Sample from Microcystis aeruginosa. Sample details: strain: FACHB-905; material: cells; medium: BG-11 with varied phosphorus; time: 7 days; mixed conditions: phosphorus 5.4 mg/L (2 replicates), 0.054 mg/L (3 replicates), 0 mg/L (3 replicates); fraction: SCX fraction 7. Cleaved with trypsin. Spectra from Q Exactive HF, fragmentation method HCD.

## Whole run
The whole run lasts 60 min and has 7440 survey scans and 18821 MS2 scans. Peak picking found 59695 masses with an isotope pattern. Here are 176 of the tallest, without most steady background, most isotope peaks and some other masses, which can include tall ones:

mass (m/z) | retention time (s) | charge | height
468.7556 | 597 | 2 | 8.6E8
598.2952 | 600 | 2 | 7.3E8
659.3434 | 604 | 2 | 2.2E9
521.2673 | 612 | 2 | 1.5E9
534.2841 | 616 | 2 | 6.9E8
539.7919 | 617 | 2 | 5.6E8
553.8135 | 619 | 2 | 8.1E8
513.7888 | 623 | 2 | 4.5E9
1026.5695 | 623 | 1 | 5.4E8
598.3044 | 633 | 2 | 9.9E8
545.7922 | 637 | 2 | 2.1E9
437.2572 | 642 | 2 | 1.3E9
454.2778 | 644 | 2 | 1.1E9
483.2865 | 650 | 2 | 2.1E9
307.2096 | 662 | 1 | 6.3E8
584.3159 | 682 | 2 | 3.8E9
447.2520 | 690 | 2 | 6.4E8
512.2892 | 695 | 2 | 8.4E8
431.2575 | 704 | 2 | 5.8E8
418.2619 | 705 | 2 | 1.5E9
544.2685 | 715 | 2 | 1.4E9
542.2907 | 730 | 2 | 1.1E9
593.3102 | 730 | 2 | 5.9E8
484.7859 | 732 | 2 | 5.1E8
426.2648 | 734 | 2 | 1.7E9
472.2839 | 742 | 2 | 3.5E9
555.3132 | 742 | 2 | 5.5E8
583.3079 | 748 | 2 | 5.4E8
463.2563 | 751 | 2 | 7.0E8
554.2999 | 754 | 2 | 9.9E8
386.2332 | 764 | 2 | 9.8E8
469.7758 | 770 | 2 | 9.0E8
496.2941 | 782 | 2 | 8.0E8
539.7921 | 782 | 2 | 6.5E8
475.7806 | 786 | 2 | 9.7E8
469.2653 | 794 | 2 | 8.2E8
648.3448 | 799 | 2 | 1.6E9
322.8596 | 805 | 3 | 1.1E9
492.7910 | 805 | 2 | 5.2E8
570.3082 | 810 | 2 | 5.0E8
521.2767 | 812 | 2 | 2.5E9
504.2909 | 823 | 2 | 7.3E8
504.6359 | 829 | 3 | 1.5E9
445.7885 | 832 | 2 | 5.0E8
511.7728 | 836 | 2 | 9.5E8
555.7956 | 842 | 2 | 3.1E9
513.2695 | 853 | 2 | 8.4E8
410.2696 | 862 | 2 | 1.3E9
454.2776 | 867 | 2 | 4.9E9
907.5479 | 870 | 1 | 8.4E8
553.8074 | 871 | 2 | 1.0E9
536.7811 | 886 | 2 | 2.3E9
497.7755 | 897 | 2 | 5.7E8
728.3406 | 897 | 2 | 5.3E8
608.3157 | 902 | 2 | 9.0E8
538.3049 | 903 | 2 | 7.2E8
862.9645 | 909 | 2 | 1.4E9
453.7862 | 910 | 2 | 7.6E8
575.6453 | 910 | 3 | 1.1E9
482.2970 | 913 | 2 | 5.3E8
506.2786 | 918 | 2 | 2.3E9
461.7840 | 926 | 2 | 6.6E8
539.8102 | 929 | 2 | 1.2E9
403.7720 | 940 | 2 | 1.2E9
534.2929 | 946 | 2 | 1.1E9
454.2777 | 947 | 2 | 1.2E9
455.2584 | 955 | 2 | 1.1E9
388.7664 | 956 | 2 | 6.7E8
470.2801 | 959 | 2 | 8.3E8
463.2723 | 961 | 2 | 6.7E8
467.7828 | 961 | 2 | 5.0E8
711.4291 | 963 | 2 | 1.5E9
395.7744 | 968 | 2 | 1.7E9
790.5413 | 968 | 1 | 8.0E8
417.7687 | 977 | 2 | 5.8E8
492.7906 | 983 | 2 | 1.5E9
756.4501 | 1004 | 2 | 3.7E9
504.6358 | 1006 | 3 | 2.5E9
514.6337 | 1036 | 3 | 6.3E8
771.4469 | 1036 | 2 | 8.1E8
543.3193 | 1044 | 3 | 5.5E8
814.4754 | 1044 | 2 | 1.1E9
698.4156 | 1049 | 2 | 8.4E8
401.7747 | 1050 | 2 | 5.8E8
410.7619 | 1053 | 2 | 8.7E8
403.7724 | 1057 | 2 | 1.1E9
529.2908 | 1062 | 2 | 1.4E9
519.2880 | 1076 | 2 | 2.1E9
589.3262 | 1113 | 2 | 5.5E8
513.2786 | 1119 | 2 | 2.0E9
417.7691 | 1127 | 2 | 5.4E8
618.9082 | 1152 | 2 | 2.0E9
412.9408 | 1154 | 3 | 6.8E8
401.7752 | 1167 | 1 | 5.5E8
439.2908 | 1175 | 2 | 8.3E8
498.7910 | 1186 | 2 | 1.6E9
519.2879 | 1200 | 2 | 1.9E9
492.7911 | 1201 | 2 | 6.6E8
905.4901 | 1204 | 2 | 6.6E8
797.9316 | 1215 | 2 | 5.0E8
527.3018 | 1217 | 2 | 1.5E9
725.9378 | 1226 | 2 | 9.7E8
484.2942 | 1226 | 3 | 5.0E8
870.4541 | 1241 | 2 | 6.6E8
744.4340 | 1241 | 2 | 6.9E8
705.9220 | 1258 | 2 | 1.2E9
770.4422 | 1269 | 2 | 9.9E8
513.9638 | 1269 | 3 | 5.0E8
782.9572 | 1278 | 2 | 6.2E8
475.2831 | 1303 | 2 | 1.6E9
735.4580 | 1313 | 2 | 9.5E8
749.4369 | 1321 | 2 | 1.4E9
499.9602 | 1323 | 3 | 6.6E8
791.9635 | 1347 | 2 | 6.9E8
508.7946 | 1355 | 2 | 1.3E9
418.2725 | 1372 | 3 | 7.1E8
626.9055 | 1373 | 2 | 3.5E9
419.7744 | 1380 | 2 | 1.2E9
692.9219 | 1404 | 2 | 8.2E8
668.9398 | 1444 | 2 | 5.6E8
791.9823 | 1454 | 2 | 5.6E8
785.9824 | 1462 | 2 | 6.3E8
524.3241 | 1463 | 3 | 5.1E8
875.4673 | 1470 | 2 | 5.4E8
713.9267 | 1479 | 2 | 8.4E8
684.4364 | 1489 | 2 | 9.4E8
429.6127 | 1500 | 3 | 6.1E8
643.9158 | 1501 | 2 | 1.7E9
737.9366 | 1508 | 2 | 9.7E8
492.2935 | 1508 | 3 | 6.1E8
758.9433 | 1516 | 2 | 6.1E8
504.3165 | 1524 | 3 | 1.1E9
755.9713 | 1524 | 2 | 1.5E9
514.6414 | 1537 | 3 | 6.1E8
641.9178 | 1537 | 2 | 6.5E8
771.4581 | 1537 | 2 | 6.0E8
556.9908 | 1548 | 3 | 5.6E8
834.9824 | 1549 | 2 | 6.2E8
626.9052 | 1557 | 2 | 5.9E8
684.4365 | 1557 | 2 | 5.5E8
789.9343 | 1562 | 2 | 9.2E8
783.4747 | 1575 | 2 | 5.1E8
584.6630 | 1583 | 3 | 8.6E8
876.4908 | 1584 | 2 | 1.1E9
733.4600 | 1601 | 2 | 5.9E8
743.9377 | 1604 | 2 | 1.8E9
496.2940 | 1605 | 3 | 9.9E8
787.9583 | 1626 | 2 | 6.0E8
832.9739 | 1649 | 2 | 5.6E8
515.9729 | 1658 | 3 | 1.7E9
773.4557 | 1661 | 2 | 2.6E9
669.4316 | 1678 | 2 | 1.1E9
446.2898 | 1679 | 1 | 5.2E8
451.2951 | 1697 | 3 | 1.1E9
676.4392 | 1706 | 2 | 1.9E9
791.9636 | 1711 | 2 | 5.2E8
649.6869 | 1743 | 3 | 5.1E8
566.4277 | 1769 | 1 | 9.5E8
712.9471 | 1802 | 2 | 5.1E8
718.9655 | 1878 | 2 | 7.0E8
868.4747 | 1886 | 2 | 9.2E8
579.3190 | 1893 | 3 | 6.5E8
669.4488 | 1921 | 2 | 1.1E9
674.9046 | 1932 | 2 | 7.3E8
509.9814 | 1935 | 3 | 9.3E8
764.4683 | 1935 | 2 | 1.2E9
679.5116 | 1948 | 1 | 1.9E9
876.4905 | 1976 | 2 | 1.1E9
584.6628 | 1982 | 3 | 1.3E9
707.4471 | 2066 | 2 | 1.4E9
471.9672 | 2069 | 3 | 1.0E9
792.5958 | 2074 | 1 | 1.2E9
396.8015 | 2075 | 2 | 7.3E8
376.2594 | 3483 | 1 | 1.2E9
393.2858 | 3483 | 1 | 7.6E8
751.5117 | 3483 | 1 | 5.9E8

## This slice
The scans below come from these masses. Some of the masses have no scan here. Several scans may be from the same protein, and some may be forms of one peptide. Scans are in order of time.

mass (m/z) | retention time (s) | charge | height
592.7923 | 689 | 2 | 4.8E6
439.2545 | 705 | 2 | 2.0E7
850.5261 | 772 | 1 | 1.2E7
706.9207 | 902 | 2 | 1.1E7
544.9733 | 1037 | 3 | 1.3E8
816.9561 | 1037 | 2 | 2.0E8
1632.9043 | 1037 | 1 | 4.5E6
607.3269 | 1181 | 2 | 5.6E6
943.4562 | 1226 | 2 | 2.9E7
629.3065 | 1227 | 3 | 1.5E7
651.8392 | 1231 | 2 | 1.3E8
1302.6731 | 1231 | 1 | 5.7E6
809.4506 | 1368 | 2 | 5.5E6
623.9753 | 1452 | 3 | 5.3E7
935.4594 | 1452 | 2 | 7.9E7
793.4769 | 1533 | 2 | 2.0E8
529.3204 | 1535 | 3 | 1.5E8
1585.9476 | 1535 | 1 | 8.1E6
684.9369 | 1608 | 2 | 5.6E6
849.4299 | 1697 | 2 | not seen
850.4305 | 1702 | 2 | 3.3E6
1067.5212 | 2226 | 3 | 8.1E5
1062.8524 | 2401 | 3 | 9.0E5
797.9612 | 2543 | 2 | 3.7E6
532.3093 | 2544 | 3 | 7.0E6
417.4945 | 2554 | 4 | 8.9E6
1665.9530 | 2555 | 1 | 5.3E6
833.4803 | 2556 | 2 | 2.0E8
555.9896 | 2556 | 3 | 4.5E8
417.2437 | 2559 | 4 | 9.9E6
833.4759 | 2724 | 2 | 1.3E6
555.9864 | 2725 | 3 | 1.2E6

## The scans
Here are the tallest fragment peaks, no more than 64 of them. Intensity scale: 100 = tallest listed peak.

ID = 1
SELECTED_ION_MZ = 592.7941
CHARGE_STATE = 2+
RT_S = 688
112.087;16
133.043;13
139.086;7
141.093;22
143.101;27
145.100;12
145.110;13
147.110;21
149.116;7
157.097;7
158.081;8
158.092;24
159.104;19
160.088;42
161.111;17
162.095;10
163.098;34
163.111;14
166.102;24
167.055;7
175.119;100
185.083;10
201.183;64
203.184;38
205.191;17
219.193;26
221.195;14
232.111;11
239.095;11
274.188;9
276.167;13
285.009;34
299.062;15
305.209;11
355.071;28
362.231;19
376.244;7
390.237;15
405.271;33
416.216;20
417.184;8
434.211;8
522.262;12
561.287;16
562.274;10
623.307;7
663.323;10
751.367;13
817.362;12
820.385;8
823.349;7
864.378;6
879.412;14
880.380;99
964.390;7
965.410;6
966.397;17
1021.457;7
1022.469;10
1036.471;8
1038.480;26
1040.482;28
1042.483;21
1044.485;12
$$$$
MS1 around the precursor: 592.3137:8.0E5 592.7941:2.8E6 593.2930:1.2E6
Ion assignments:
175.119	y1 +R
274.188	y2 +V
434.211	y3 +C[Carbamidomethyl]
562.274	y4 +Q
663.323	y5 +T
823.349	y6 +C[Carbamidomethyl]
362.231	b1 +[iTRAQ8plex]-G
522.262	b2 +C[Carbamidomethyl]
623.307	b3 +T
751.367	b4 +Q
158.092	y1-NH3
417.184	y3-NH3
112.087	imm R-NH3
133.043	imm C(cam)
305.209	cleaved tag
Proposed peptide: [iTRAQ8plex]-GC[Carbamidomethyl]TQC[Carbamidomethyl]VR (confidence 99%)
Protein: Photosystem I iron-sulfur center (psaC, B0JJ37)

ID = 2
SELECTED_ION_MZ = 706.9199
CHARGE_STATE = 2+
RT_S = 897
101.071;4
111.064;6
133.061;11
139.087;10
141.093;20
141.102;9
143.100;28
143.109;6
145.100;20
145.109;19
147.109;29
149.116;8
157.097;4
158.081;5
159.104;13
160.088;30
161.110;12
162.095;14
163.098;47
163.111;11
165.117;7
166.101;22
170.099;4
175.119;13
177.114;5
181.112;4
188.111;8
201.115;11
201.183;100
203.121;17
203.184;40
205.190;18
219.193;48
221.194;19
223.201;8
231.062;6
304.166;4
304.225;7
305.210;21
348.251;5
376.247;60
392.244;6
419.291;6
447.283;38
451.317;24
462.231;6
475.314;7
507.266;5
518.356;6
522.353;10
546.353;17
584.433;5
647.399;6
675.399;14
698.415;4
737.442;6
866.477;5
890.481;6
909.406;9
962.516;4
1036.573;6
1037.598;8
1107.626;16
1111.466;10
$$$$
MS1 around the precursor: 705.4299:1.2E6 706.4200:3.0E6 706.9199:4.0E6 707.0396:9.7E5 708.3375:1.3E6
Ion assignments:
451.317	y1 +K[iTRAQ8plex]
522.353	y2 +A
737.442	y4 +SQ
866.477	y5 +E
1036.573	y7 +AV
376.247	b1 +[iTRAQ8plex]-A
447.283	b2 +A
546.353	b3 +V
675.399	b4 +E
890.481	b6 +SQ
348.251	a1
419.291	a2
518.356	a3
647.399	a4
101.071	imm Q
305.210	cleaved tag
Proposed peptide: [iTRAQ8plex]-AAVESQAK[iTRAQ8plex] picked at isotope +1 (confidence 98%)
Protein: Photosystem II lipoprotein Psb27 (psb27, B0JH19)

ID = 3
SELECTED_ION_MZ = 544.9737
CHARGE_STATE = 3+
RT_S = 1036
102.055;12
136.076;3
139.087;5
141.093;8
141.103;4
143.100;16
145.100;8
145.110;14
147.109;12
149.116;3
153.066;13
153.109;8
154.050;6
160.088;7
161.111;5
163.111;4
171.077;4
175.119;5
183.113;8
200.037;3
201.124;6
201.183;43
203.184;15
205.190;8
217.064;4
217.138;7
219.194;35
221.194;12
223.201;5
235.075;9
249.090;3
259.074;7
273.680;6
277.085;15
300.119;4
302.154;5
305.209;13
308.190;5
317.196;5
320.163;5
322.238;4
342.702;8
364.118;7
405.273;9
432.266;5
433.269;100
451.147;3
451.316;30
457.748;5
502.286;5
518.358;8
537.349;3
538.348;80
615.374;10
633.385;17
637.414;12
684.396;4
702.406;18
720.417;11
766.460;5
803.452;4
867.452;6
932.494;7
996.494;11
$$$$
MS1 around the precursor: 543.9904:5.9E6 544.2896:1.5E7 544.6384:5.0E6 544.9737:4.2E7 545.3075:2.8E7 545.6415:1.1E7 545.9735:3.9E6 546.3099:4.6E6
Ion assignments:
451.316	y1 +K[iTRAQ8plex]
538.348	y2 +S
637.414	y3 +V
766.460	y4 +E
433.269	b1 +[iTRAQ8plex]-Q
633.385	b3 +IS
720.417	b4 +S
867.452	b5 +M[Oxidation]
996.494	b6 +E
615.374	b3-H2O
702.406	b4-H2O
803.452	b5-CH4SO
932.494	b6-CH4SO
405.273	a1
518.358	a2
183.113	int IS-H2O
201.124	int IS
217.064	int SM[Oxidation]-H2O
235.075	int SM[Oxidation]
249.090	int M[Oxidation]E-CO
259.074	int M[Oxidation]E-H2O
277.085	int M[Oxidation]E
364.118	int SM[Oxidation]E
451.147	int SSM[Oxidation]E
102.055	imm E
305.209	cleaved tag
Proposed peptide: [iTRAQ8plex]-QISSM[Oxidation]EVSK[iTRAQ8plex] (confidence 99%)
Protein: Uncharacterized protein (MAE_37770, B0JPM5)

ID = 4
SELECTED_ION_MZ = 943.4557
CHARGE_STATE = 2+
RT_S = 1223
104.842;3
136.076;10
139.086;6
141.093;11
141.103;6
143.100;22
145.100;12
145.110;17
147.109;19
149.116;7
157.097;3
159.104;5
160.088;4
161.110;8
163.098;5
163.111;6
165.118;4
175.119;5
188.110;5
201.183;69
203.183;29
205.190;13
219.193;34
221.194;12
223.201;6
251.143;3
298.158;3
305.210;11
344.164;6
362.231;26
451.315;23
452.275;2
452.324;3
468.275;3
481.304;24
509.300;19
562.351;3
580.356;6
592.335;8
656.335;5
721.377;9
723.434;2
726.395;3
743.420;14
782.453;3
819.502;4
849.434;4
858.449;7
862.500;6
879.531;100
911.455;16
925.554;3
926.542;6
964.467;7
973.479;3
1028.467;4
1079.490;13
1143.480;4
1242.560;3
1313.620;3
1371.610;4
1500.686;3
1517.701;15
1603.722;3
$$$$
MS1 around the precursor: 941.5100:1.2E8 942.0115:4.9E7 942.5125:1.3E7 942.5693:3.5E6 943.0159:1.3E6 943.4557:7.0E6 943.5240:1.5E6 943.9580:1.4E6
Ion assignments:
451.315	y1 +K[iTRAQ8plex]
580.356	y2 +E
743.420	y3 +Y
858.449	y4 +D
973.479	y5 +D
362.231	b1 +[iTRAQ8plex]-G
509.300	b2 +F
656.335	b3 +M[Oxidation]
1028.467	b6 +EQD
1143.480	b7 +D
562.351	y2-H2O
726.395	y3-NH3
592.335	b3-CH4SO
721.377	b4-CH4SO
849.434	b5-CH4SO
964.467	b6-CH4SO
1079.490	b7-CH4SO
481.304	a2
911.455	prec-CH4SO(2+)
136.076	imm Y
305.210	cleaved tag
Proposed peptide: [iTRAQ8plex]-GFM[Oxidation]EQDDYEK[iTRAQ8plex] (confidence 99%)
Protein: Sulfate adenylyltransferase (sat, B0JW81)

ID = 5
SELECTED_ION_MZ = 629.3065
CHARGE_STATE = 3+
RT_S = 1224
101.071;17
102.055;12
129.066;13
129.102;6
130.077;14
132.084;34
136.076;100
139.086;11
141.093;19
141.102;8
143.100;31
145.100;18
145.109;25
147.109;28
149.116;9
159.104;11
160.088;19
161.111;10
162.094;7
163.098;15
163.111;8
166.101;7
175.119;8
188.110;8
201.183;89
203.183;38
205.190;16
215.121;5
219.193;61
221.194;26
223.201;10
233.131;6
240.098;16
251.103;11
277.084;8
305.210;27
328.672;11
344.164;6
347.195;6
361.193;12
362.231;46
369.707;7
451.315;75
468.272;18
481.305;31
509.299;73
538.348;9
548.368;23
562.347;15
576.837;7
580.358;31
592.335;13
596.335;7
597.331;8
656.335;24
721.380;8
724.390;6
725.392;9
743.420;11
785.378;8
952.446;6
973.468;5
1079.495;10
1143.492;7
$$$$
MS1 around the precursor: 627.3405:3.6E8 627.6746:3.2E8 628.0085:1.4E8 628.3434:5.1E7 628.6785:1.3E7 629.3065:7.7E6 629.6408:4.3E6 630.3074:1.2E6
The same neutral mass as scan 4, at another charge and at about the same time. Shared peaks include scan 4's b1, b2, b3, b7, y1, y2, y3 and y5.
Ion assignments:
451.315	y1 +K[iTRAQ8plex]
580.358	y2 +E
743.420	y3 +Y
973.468	y5 +DD
362.231	b1 +[iTRAQ8plex]-G
509.299	b2 +F
656.335	b3 +M[Oxidation]
785.378	b4 +E
1143.492	b7 +QDD
562.347	y2-H2O
592.335	b3-CH4SO
721.380	b4-CH4SO
1079.495	b7-CH4SO
481.305	a2
101.071	imm Q
102.055	imm E
136.076	imm Y
305.210	cleaved tag
Proposed peptide: [iTRAQ8plex]-GFM[Oxidation]EQDDYEK[iTRAQ8plex] (confidence 99%)
Protein: Sulfate adenylyltransferase (sat, B0JW81)

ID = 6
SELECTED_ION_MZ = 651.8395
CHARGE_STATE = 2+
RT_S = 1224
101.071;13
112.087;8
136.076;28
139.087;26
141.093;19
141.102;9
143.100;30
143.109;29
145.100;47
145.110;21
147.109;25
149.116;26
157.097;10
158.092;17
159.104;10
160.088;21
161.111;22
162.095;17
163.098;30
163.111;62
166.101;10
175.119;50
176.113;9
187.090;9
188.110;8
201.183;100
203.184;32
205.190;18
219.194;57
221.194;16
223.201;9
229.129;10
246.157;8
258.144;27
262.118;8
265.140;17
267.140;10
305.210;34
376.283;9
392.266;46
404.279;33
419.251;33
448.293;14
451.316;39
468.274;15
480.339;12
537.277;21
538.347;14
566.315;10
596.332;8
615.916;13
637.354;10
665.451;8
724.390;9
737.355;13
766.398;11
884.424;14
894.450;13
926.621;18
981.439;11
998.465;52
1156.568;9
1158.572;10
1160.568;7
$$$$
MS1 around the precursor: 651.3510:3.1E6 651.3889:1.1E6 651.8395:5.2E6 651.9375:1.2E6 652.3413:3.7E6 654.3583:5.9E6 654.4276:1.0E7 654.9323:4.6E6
Ion assignments:
175.119	y1 +R
246.157	y2 +A
537.277	y4 +QY
737.355	y6 +AE
884.424	y7 +F
419.251	b1 +[iTRAQ8plex]-N
566.315	b2 +F
637.354	b3 +A
766.398	b4 +E
894.450	b5 +Q
158.092	y1-NH3
229.129	y2-NH3
101.071	imm Q
112.087	imm R-NH3
136.076	imm Y
305.210	cleaved tag
Proposed peptide: [iTRAQ8plex]-NFAEQYAR (confidence 99%)
Protein: Ferredoxin-thioredoxin reductase, catalytic chain (ftrC, B0JX64)

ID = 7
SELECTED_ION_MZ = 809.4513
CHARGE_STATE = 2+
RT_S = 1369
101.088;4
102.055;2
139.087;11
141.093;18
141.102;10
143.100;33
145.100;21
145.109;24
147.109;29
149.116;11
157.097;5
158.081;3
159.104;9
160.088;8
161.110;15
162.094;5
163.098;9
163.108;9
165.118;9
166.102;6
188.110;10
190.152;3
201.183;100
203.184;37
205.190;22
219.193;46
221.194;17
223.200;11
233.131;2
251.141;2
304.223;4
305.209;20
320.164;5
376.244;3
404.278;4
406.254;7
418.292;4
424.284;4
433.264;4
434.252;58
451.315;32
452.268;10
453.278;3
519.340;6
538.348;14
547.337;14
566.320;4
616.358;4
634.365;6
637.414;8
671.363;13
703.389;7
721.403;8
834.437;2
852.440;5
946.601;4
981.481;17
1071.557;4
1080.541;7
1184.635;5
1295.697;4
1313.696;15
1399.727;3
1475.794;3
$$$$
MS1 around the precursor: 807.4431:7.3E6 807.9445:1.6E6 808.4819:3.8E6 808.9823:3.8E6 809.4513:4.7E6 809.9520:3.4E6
Relative to scan 3, this peptide measures about 15.01 Da lighter. Recurring here: scan 3's y1, y2 and y3. Moved by the same mass: scan 3's b5 to 852.440, b6 to 981.481.
Ion assignments:
451.315	y1 +K[iTRAQ8plex]
538.348	y2 +S
637.414	y3 +V
1071.557	y7
1184.635	y8 +I
434.252	b1 +[iTRAQ8plex]-Q[Deamidated]
547.337	b2 +I
634.365	b3 +S
721.403	b4 +S
852.440	b5 +M
981.481	b6 +E
1080.541	b7 +V
616.358	b3-H2O
703.389	b4-H2O
834.437	b5-H2O
406.254	a1
519.340	a2
102.055	imm E
305.209	cleaved tag
Proposed peptide: [iTRAQ8plex]-Q[Deamidated]ISSMEVSK[iTRAQ8plex] (confidence 99%)
Protein: Uncharacterized protein (MAE_37770, B0JPM5)

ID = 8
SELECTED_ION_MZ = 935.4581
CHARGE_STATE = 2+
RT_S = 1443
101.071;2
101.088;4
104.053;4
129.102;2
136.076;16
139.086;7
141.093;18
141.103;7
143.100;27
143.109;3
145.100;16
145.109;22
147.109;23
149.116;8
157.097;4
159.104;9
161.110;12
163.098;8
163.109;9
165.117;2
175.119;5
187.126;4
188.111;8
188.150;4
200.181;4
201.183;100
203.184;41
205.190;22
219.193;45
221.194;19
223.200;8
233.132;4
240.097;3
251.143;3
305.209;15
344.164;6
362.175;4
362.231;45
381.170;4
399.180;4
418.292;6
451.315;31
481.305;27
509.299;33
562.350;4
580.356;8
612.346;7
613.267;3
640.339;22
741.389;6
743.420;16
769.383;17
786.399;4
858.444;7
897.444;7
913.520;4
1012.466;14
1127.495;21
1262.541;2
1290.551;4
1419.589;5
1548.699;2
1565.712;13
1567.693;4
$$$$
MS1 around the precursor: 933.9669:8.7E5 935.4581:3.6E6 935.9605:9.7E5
Compared with scan 4, this peptide measures about 16.00 Da lighter. The peaks in common include scan 4's b1, b2, y1, y2, y3 and y4. Shifted by that mass: that scan's b3 to 640.339, b6 to 1012.466, b7 to 1127.495.
Ion assignments:
451.315	y1 +K[iTRAQ8plex]
580.356	y2 +E
743.420	y3 +Y
858.444	y4 +D
362.231	b1 +[iTRAQ8plex]-G
509.299	b2 +F
640.339	b3 +M
769.383	b4 +E
897.444	b5 +Q
1012.466	b6 +D
1127.495	b7 +D
1290.551	b8 +Y
1419.589	b9 +E
562.350	y2-H2O
481.305	a2
612.346	a3
741.389	a4
101.071	imm Q
104.053	imm M
136.076	imm Y
305.209	cleaved tag
Proposed peptide: [iTRAQ8plex]-GFMEQDDYEK[iTRAQ8plex] (confidence 99%)
Protein: Sulfate adenylyltransferase (sat, B0JW81)

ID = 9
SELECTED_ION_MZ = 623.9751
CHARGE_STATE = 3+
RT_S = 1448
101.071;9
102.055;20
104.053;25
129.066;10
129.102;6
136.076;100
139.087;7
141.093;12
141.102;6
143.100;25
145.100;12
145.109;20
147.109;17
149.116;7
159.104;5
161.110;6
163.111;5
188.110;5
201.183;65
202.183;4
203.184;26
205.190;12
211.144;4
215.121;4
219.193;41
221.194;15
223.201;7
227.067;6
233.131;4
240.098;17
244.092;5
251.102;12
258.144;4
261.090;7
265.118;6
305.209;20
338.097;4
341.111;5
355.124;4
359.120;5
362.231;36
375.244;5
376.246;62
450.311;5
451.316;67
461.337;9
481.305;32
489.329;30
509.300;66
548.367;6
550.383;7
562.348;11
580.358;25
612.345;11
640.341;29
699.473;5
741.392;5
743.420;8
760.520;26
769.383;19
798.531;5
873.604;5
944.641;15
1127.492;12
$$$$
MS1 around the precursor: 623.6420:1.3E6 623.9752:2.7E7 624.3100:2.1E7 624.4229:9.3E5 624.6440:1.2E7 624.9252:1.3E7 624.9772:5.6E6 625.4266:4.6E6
The same neutral mass as scan 8, at another charge and at about the same time. The peaks in common include scan 8's b1, b2, b3, b4, b7, y1, y2 and y3.
Ion assignments:
451.316	y1 +K[iTRAQ8plex]
580.358	y2 +E
743.420	y3 +Y
362.231	b1 +[iTRAQ8plex]-G
509.300	b2 +F
640.341	b3 +M
769.383	b4 +E
1127.492	b7 +QDD
562.348	y2-H2O
481.305	a2
612.345	a3
741.392	a4
244.092	int QD
261.090	int ME
359.120	int QDD
101.071	imm Q
102.055	imm E
104.053	imm M
136.076	imm Y
305.209	cleaved tag
Proposed peptide: [iTRAQ8plex]-GFMEQDDYEK[iTRAQ8plex] (confidence 99%)
Protein: Sulfate adenylyltransferase (sat, B0JW81)

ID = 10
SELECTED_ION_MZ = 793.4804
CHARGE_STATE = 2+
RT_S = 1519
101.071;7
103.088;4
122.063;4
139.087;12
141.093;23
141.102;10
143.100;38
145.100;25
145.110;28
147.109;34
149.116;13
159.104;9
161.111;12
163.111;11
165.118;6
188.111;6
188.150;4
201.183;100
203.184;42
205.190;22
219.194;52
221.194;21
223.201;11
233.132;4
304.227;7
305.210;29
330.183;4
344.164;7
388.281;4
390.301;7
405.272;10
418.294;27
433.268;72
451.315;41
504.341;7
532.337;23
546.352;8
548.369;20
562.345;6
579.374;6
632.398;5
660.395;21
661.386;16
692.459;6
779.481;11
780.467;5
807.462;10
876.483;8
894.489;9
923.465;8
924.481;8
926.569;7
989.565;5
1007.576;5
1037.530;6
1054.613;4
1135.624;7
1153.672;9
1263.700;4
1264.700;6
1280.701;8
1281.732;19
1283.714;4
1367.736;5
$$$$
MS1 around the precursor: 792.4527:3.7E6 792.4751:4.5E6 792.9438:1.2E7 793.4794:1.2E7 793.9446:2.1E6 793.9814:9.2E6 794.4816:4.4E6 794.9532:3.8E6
Ion assignments:
451.315	y1 +K[iTRAQ8plex]
579.374	y2 +Q
692.459	y3 +L
779.481	y4 +S
1054.613	y6 +QF
1153.672	y7 +V
433.268	b1 +[iTRAQ8plex]-Q
532.337	b2 +V
660.395	b3 +Q
807.462	b4 +F
894.489	b5 +S
1007.576	b6 +L
1135.624	b7 +Q
562.345	y2-NH3
876.483	b5-H2O
989.565	b6-H2O
405.272	a1
504.341	a2
632.398	a3
101.071	imm Q
305.210	cleaved tag
Proposed peptide: [iTRAQ8plex]-QVQFSLQK[iTRAQ8plex] (confidence 99%)
Protein: Photosystem II lipoprotein Psb27 (psb27, B0JH19)

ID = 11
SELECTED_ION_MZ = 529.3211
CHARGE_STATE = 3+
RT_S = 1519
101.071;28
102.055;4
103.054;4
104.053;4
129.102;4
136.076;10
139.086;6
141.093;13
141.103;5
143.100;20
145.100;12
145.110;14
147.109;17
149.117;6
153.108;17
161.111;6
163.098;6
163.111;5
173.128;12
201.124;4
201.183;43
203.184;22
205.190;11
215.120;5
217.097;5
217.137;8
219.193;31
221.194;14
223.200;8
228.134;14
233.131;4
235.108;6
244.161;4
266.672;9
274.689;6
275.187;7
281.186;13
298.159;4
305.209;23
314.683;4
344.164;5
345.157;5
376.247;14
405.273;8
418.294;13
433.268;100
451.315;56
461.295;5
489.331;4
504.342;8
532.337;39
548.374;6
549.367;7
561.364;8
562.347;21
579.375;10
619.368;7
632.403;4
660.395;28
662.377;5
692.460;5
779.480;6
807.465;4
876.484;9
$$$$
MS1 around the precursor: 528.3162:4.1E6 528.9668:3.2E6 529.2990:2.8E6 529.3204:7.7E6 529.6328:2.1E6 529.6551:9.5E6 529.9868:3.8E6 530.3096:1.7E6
Same neutral mass as scan 10, in a different charge state and at about the same time. The peaks in common include that scan's b1, b2, b3, b4, y1, y2, y3 and y4.
Ion assignments:
451.315	y1 +K[iTRAQ8plex]
579.375	y2 +Q
692.460	y3 +L
779.480	y4 +S
433.268	b1 +[iTRAQ8plex]-Q
532.337	b2 +V
660.395	b3 +Q
807.465	b4 +F
561.364	y2-H2O
562.347	y2-NH3
876.484	b5-H2O
405.273	a1
504.342	a2
632.403	a3
101.071	imm Q
305.209	cleaved tag
Proposed peptide: [iTRAQ8plex]-QVQFSLQK[iTRAQ8plex] (confidence 99%)
Protein: Photosystem II lipoprotein Psb27 (psb27, B0JH19)

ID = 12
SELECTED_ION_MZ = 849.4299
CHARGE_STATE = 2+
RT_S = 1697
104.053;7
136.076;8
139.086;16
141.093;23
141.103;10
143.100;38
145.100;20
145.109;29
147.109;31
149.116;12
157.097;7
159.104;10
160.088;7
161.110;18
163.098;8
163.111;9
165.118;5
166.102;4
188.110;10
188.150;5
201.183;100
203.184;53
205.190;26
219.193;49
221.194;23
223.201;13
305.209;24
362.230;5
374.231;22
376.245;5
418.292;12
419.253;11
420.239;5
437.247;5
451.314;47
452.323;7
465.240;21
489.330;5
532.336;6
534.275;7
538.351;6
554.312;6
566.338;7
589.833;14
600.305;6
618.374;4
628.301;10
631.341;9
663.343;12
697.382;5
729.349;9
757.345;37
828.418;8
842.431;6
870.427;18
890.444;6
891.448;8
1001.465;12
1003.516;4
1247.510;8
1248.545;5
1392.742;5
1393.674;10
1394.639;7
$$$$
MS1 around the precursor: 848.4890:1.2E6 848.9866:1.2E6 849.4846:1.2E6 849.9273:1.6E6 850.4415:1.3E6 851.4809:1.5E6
Ion assignments:
451.314	y1 +K[iTRAQ8plex]
566.338	y2 +D
697.382	y3 +M
828.418	y4 +M
465.240	b1 +[iTRAQ8plex]-C[Carbamidomethyl]
628.301	b2 +Y
757.345	b3 +E
870.427	b4 +I
1001.465	b5 +M
437.247	a1
600.305	a2
729.349	a3
842.431	a4
104.053	imm M
136.076	imm Y
305.209	cleaved tag
Proposed peptide: [iTRAQ8plex]-C[Carbamidomethyl]YEIMMDK[iTRAQ8plex] (confidence 99%)
Protein: Sulfate adenylyltransferase (sat, B0JW81)

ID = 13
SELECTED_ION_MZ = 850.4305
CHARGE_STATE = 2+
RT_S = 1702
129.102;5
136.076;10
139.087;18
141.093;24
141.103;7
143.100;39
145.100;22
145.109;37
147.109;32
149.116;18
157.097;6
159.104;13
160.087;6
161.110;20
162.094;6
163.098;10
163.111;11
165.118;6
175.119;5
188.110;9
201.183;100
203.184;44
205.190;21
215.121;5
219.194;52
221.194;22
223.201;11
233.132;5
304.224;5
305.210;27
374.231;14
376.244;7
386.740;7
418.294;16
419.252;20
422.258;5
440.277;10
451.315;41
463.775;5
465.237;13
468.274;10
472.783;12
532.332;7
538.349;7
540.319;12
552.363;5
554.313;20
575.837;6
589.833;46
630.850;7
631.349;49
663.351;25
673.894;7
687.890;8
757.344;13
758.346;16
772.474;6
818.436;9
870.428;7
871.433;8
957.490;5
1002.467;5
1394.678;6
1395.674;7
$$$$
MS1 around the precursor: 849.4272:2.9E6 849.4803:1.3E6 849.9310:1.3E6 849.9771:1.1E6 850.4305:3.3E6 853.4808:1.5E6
Ion assignments:
451.315	y1 +K[iTRAQ8plex]
465.237	b1 +[iTRAQ8plex]-C[Carbamidomethyl]
757.344	b3 +YE
870.428	b4 +I
136.076	imm Y
758.346	b3 iso1
871.433	b4 iso1
Proposed peptide: [iTRAQ8plex]-C[Carbamidomethyl]YEIMMDK[iTRAQ8plex] picked at isotope +2 (confidence 35%); alternatively another sequence or form (confidence 65%)
Protein: Sulfate adenylyltransferase (sat, B0JW81), if the peptide is right

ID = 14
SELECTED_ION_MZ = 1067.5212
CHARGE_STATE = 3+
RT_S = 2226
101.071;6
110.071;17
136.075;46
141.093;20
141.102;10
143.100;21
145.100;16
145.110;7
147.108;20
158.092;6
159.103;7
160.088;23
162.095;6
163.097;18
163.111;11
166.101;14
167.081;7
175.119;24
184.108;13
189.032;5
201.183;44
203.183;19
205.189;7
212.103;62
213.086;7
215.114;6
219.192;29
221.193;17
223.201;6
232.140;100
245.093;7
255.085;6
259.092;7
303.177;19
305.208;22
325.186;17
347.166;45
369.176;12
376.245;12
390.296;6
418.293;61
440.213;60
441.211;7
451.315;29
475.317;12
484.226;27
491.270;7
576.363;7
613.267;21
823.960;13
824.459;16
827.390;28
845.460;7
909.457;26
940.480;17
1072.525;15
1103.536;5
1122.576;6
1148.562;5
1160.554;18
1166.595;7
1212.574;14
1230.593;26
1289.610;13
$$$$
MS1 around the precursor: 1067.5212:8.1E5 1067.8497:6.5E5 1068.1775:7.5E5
Ion assignments:
175.119	y1 +R
232.140	y2 +G
347.166	y3 +N[Deamidated]
484.226	y4 +H
613.267	y5 +E
827.390	y7 +TI
940.480	y8 +I
1103.536	y9 +Y
1160.554	y10 +G
1289.610	y11 +E
418.293	b1 +[iTRAQ8plex]-L
475.317	b2 +G
576.363	b3 +T
909.457	b6 +M[Oxidation]GE
1072.525	b7 +Y
1230.593	b9 +GT
158.092	y1-NH3
215.114	y2-NH3
845.460	b6-CH4SO
1166.595	b9-CH4SO
1212.574	b9-H2O
390.296	a1
184.108	int PN-CO
212.103	int PN
259.092	int EE
325.186	int PNI
440.213	int PNID
110.071	imm H
136.075	imm Y
Proposed peptide: [iTRAQ8plex]-LGTM[Oxidation]GEYGTPNIDIEEGYITIEHN[Deamidated]GR (confidence 99%)
Protein: Sulfolipid biosynthesis protein (MAE_49250, B0JW04)

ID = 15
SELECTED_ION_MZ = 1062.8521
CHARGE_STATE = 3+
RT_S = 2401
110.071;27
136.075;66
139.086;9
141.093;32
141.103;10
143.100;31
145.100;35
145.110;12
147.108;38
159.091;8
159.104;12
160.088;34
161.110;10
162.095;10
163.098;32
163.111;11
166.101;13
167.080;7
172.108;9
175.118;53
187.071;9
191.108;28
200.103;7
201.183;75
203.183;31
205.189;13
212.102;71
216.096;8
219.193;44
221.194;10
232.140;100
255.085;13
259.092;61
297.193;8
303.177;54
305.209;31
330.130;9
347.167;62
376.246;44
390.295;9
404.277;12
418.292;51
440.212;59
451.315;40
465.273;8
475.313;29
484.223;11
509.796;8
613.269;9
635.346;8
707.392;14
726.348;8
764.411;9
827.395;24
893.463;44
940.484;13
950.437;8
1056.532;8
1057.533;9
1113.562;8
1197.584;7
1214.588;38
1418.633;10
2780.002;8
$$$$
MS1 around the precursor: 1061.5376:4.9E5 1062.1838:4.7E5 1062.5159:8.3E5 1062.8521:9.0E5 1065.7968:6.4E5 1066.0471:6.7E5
Ion assignments:
175.118	y1 +R
232.140	y2 +G
347.167	y3 +N[Deamidated]
484.223	y4 +H
613.269	y5 +E
726.348	y6 +I
827.395	y7 +T
940.484	y8 +I
1418.633	y12
418.292	b1 +[iTRAQ8plex]-L
475.313	b2 +G
707.392	b4 +TM
764.411	b5 +G
893.463	b6 +E
1056.532	b7 +Y
1113.562	b8 +G
1214.588	b9 +T
390.295	a1
440.212	int PNID
110.071	imm H
136.075	imm Y
305.209	cleaved tag
1057.533	b7 iso1
Proposed peptide: [iTRAQ8plex]-LGTMGEYGTPNIDIEEGYITIEHN[Deamidated]GR picked at isotope +2 (confidence 90%)
Protein: Sulfolipid biosynthesis protein (MAE_49250, B0JW04)

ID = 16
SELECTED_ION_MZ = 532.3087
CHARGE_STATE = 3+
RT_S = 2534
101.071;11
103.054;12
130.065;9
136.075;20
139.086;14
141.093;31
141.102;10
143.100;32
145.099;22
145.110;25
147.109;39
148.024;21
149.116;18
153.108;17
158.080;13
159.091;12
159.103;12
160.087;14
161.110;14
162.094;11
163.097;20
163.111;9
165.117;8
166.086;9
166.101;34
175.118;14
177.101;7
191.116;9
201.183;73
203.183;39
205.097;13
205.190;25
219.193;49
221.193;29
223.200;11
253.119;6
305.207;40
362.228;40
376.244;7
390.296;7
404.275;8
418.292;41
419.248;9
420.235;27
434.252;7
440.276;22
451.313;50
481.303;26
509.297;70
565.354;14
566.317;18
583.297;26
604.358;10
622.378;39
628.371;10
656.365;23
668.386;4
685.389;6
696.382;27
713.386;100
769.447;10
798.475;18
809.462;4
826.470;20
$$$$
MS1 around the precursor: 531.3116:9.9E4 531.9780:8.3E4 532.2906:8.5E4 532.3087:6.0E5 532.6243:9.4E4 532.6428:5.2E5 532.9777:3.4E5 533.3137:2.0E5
Ion assignments:
451.313	y1 +K[iTRAQ8plex]
565.354	y2 +N
622.378	y3 +G
769.447	y4 +F
362.228	b1 +[iTRAQ8plex]-G
509.297	b2 +F
656.365	b3 +F
713.386	b4 +G
826.470	b5 +L
481.303	a2
628.371	a3
685.389	a4
798.475	a5
Proposed peptide: [iTRAQ8plex]-GFFGLFGNK[iTRAQ8plex] (confidence 99%)
Protein: Uncharacterized protein (MAE_37770, B0JPM5)

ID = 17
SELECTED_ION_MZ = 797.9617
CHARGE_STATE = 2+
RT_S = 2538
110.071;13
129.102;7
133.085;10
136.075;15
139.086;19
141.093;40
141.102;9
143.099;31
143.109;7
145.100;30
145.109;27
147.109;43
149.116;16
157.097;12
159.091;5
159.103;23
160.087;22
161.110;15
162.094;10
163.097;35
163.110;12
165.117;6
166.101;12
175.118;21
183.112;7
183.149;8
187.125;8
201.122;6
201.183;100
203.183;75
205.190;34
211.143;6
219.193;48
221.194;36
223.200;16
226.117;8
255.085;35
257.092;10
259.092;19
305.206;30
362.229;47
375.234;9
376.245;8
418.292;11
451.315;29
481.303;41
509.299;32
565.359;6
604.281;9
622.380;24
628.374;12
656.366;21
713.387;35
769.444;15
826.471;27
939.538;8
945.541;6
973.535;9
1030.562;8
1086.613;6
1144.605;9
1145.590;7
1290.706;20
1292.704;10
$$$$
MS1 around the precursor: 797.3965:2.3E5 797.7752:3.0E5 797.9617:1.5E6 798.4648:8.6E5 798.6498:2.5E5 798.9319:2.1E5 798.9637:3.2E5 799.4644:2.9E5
Same neutral mass as scan 16, in a different charge state and at about the same time. Recurring here: scan 16's b2, b3, b4, b5, y1, y2, y3 and y4.
Ion assignments:
451.315	y1 +K[iTRAQ8plex]
565.359	y2 +N
622.380	y3 +G
769.444	y4 +F
939.538	y6 +GL
1086.613	y7 +F
362.229	b1 +[iTRAQ8plex]-G
509.299	b2 +F
656.366	b3 +F
713.387	b4 +G
826.471	b5 +L
973.535	b6 +F
1030.562	b7 +G
1144.605	b8 +N
481.303	a2
628.374	a3
945.541	a6
Proposed peptide: [iTRAQ8plex]-GFFGLFGNK[iTRAQ8plex] (confidence 99%)
Protein: Uncharacterized protein (MAE_37770, B0JPM5)

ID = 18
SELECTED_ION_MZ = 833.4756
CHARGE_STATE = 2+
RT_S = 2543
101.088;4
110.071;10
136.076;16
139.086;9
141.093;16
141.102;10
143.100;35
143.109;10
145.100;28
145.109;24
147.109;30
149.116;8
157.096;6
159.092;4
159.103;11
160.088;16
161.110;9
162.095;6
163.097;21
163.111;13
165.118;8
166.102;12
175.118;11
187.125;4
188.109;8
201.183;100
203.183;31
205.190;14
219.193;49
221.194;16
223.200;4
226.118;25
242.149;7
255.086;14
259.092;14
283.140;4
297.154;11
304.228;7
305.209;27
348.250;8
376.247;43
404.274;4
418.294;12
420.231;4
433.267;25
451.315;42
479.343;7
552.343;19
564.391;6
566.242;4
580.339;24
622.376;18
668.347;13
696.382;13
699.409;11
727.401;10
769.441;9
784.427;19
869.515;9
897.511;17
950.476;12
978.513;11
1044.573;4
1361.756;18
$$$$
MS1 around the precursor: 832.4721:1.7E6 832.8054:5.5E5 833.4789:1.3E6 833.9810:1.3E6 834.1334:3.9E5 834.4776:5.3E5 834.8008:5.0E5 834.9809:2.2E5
Relative to scan 17, this peptide measures about 71.03 Da heavier. Shared peaks include scan 17's y1, y3 and y4. Shifted by that mass: scan 17's b1 to 433.267 (b2 here), b2 to 580.339 (b3 here), b3 to 727.401 (b4 here), b4 to 784.427 (b5 here), b5 to 897.511 (b6 here).
Ion assignments:
451.315	y1 +K[iTRAQ8plex]
622.376	y3 +GN
769.441	y4 +F
376.247	b1 +[iTRAQ8plex]-A
433.267	b2 +G
580.339	b3 +F
727.401	b4 +F
784.427	b5 +G
897.511	b6 +L
1044.573	b7 +F
348.250	a1
552.343	a3
699.409	a4
869.515	a6
305.209	cleaved tag
Proposed peptide: [iTRAQ8plex]-AGFFGLFGNK[iTRAQ8plex] (confidence 99%)
Protein: Uncharacterized protein (MAE_37770, B0JPM5)

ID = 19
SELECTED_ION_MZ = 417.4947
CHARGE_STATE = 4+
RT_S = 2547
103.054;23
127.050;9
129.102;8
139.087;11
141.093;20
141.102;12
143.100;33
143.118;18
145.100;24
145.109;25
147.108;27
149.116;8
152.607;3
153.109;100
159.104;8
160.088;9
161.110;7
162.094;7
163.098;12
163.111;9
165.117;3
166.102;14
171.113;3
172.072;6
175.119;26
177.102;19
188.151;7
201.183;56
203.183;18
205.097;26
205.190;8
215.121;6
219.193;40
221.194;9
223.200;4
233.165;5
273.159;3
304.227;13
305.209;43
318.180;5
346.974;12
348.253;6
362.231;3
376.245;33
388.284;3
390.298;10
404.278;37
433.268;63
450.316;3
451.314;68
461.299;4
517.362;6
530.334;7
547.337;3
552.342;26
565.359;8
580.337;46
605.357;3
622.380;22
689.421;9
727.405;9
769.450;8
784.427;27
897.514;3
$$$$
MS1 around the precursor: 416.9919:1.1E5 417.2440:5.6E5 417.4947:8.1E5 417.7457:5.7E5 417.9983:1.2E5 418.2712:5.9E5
Ion assignments:
451.314	y1 +K[iTRAQ8plex]
565.359	y2 +N
622.380	y3 +G
769.450	y4 +F
376.245	b1 +[iTRAQ8plex]-A
433.268	b2 +G
580.337	b3 +F
727.405	b4 +F
784.427	b5 +G
897.514	b6 +L
605.357	y3-NH3
348.253	a1
552.342	a3
318.180	int FGL
305.209	cleaved tag
Proposed peptide: [iTRAQ8plex]-AGFFGLFGNK[iTRAQ8plex] picked at isotope +1 (confidence 99%)
Protein: Uncharacterized protein (MAE_37770, B0JPM5)

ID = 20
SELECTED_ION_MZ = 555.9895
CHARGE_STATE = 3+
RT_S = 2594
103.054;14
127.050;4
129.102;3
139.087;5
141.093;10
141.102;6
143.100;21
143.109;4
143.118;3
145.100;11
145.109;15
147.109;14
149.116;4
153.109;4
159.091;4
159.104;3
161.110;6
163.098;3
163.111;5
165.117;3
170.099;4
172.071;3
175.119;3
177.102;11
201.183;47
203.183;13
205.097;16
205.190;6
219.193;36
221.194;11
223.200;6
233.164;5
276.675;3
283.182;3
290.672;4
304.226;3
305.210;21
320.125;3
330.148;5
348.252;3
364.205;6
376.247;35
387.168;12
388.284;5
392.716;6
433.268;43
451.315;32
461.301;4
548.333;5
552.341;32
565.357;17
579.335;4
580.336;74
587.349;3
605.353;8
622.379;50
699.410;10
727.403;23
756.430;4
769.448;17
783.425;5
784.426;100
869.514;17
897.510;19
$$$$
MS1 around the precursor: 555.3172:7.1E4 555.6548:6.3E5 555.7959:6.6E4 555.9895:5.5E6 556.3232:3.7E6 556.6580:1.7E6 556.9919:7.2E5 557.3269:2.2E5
Same neutral mass as scan 18, in a different charge state. Recurring here: scan 18's b2, b3, b4, b5, b6, y1, y3 and y4.
Ion assignments:
451.315	y1 +K[iTRAQ8plex]
565.357	y2 +N
283.182	y2(2+)
622.379	y3 +G
769.448	y4 +F
376.247	b1 +[iTRAQ8plex]-A
433.268	b2 +G
580.336	b3 +F
727.403	b4 +F
784.426	b5 +G
897.510	b6 +L
548.333	y2-NH3
605.353	y3-NH3
348.252	a1
552.341	a3
699.410	a4
756.430	a5
869.514	a6
172.071	int GN
177.102	int GF-CO
205.097	int GF
305.210	cleaved tag
Proposed peptide: [iTRAQ8plex]-AGFFGLFGNK[iTRAQ8plex] (confidence 99%)
Protein: Uncharacterized protein (MAE_37770, B0JPM5)

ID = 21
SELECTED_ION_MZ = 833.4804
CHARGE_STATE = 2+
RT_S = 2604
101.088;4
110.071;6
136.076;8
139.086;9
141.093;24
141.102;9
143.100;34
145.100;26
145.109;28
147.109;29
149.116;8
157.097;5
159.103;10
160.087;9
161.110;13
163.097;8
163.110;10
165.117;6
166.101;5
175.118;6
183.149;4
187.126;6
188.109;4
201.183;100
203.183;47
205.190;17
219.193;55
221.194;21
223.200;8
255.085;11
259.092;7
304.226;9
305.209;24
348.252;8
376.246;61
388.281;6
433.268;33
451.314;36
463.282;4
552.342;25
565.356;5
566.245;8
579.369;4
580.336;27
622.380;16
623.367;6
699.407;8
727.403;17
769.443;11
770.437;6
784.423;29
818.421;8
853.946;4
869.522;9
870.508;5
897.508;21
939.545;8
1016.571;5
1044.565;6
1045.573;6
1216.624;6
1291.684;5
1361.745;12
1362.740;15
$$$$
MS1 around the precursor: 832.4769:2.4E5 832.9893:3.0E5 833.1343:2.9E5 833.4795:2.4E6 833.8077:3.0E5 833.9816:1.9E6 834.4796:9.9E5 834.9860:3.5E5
The same neutral mass as scan 20, in a different charge state and at about the same time. Recurring here: scan 20's b3, b4, b5, b6, y1, y2, y3 and y4.
Ion assignments:
451.314	y1 +K[iTRAQ8plex]
565.356	y2 +N
622.380	y3 +G
769.443	y4 +F
939.545	y6 +GL
376.246	b1 +[iTRAQ8plex]-A
433.268	b2 +G
580.336	b3 +F
727.403	b4 +F
784.423	b5 +G
897.508	b6 +L
1044.565	b7 +F
348.252	a1
552.342	a3
699.407	a4
305.209	cleaved tag
1045.573	b7 iso1
Proposed peptide: [iTRAQ8plex]-AGFFGLFGNK[iTRAQ8plex] (confidence 99%)
Protein: Uncharacterized protein (MAE_37770, B0JPM5)

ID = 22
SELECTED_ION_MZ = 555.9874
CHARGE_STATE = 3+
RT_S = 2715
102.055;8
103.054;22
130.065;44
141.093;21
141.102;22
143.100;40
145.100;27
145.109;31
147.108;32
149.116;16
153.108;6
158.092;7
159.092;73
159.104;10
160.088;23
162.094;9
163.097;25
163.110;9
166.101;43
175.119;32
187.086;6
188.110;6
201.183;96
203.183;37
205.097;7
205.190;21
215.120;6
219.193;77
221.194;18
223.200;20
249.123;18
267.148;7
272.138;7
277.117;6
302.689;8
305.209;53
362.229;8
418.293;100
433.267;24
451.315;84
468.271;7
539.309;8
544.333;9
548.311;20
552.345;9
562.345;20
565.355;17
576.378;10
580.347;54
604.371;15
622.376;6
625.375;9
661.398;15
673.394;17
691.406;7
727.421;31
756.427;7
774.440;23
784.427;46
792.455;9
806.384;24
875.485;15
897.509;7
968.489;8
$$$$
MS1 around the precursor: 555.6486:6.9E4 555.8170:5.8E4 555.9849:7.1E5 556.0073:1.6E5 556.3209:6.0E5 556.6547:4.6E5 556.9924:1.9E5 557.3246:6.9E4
Same neutral mass as scan 18, at another charge, but 3 min later. Shared peaks include that scan's b2, b3, b5, b6, y1 and y3.
Ion assignments:
451.315	y1 +K[iTRAQ8plex]
565.355	y2 +N
622.376	y3 +G
433.267	b2 +[iTRAQ8plex]-AG
580.347	b3 +F
784.427	b5 +FG
897.509	b6 +L
604.371	y3-H2O
552.345	a3
756.427	a5
305.209	cleaved tag
Proposed peptide: [iTRAQ8plex]-AGFFGLFGNK[iTRAQ8plex] (confidence 99%)
Protein: Uncharacterized protein (MAE_37770, B0JPM5)

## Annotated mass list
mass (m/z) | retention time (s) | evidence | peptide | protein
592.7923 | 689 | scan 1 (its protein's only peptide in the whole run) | [iTRAQ8plex]-GC[Carbamidomethyl]TQC[Carbamidomethyl]VR | psaC (rests on one peptide)
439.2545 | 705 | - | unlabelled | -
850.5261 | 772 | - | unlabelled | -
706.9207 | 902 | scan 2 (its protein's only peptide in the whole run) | [iTRAQ8plex]-AAVESQAK[iTRAQ8plex] picked at isotope +1 | psb27 (rests on one peptide)
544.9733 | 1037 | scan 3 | [iTRAQ8plex]-QISSM[Oxidation]EVSK[iTRAQ8plex] | Uncharacterized protein (B0JPM5)
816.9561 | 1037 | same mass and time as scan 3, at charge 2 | [iTRAQ8plex]-QISSM[Oxidation]EVSK[iTRAQ8plex] | Uncharacterized protein (B0JPM5)
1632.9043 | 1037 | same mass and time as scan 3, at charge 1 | [iTRAQ8plex]-QISSM[Oxidation]EVSK[iTRAQ8plex] | Uncharacterized protein (B0JPM5)
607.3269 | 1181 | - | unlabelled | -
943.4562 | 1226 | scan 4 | [iTRAQ8plex]-GFM[Oxidation]EQDDYEK[iTRAQ8plex] | sat
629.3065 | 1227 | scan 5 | [iTRAQ8plex]-GFM[Oxidation]EQDDYEK[iTRAQ8plex] | sat
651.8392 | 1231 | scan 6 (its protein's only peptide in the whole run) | [iTRAQ8plex]-NFAEQYAR | ftrC (rests on one peptide)
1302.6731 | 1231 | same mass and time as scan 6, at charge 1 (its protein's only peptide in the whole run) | [iTRAQ8plex]-NFAEQYAR | ftrC (rests on one peptide)
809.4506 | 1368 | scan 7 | [iTRAQ8plex]-Q[Deamidated]ISSMEVSK[iTRAQ8plex] | Uncharacterized protein (B0JPM5)
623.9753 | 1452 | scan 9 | [iTRAQ8plex]-GFMEQDDYEK[iTRAQ8plex] | sat
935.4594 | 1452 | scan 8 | [iTRAQ8plex]-GFMEQDDYEK[iTRAQ8plex] | sat
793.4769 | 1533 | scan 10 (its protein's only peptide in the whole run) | [iTRAQ8plex]-QVQFSLQK[iTRAQ8plex] | psb27 (rests on one peptide)
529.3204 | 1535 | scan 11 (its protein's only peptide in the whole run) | [iTRAQ8plex]-QVQFSLQK[iTRAQ8plex] | psb27 (rests on one peptide)
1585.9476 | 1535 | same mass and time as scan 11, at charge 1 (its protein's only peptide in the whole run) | [iTRAQ8plex]-QVQFSLQK[iTRAQ8plex] | psb27 (rests on one peptide)
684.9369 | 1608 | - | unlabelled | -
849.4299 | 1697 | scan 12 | [iTRAQ8plex]-C[Carbamidomethyl]YEIMMDK[iTRAQ8plex] | sat
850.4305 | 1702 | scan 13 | [iTRAQ8plex]-C[Carbamidomethyl]YEIMMDK[iTRAQ8plex] picked at isotope +2 (only a guess) | sat, if the peptide is right
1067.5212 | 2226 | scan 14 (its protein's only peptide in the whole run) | [iTRAQ8plex]-LGTM[Oxidation]GEYGTPNIDIEEGYITIEHN[Deamidated]GR | Sulfolipid biosynthesis protein (B0JW04) (rests on one peptide)
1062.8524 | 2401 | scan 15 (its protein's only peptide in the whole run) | [iTRAQ8plex]-LGTMGEYGTPNIDIEEGYITIEHN[Deamidated]GR picked at isotope +2 | Sulfolipid biosynthesis protein (B0JW04) (rests on one peptide)
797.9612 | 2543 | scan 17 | [iTRAQ8plex]-GFFGLFGNK[iTRAQ8plex] | Uncharacterized protein (B0JPM5)
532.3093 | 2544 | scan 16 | [iTRAQ8plex]-GFFGLFGNK[iTRAQ8plex] | Uncharacterized protein (B0JPM5)
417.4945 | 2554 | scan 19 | [iTRAQ8plex]-AGFFGLFGNK[iTRAQ8plex] picked at isotope +1 | Uncharacterized protein (B0JPM5)
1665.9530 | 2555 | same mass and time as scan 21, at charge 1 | [iTRAQ8plex]-AGFFGLFGNK[iTRAQ8plex] | Uncharacterized protein (B0JPM5)
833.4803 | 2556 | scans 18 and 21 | [iTRAQ8plex]-AGFFGLFGNK[iTRAQ8plex] | Uncharacterized protein (B0JPM5)
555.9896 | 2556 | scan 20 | [iTRAQ8plex]-AGFFGLFGNK[iTRAQ8plex] | Uncharacterized protein (B0JPM5)
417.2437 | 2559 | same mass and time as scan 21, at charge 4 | [iTRAQ8plex]-AGFFGLFGNK[iTRAQ8plex] | Uncharacterized protein (B0JPM5)
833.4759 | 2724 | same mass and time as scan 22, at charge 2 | [iTRAQ8plex]-AGFFGLFGNK[iTRAQ8plex] | Uncharacterized protein (B0JPM5)
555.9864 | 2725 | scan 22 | [iTRAQ8plex]-AGFFGLFGNK[iTRAQ8plex] | Uncharacterized protein (B0JPM5)

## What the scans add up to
- Scans 2, 10 and 11: 2 peptides of Photosystem II lipoprotein Psb27 (psb27, B0JH19). These scans cover residues 59-66 and 124-131 of its 133 residues.
- Scans 3, 7, 16, 17, 18, 19, 20, 21 and 22: 3 peptides of Uncharacterized protein (MAE_37770, B0JPM5). These scans cover residues 2-11 and 71-79 of its 125 residues.
- Scans 4, 5, 8, 9 and 12: 2 peptides of Sulfate adenylyltransferase (sat, B0JW81). These scans cover residues 61-70 and 243-250 of its 389 residues. Scan 13 may belong here too.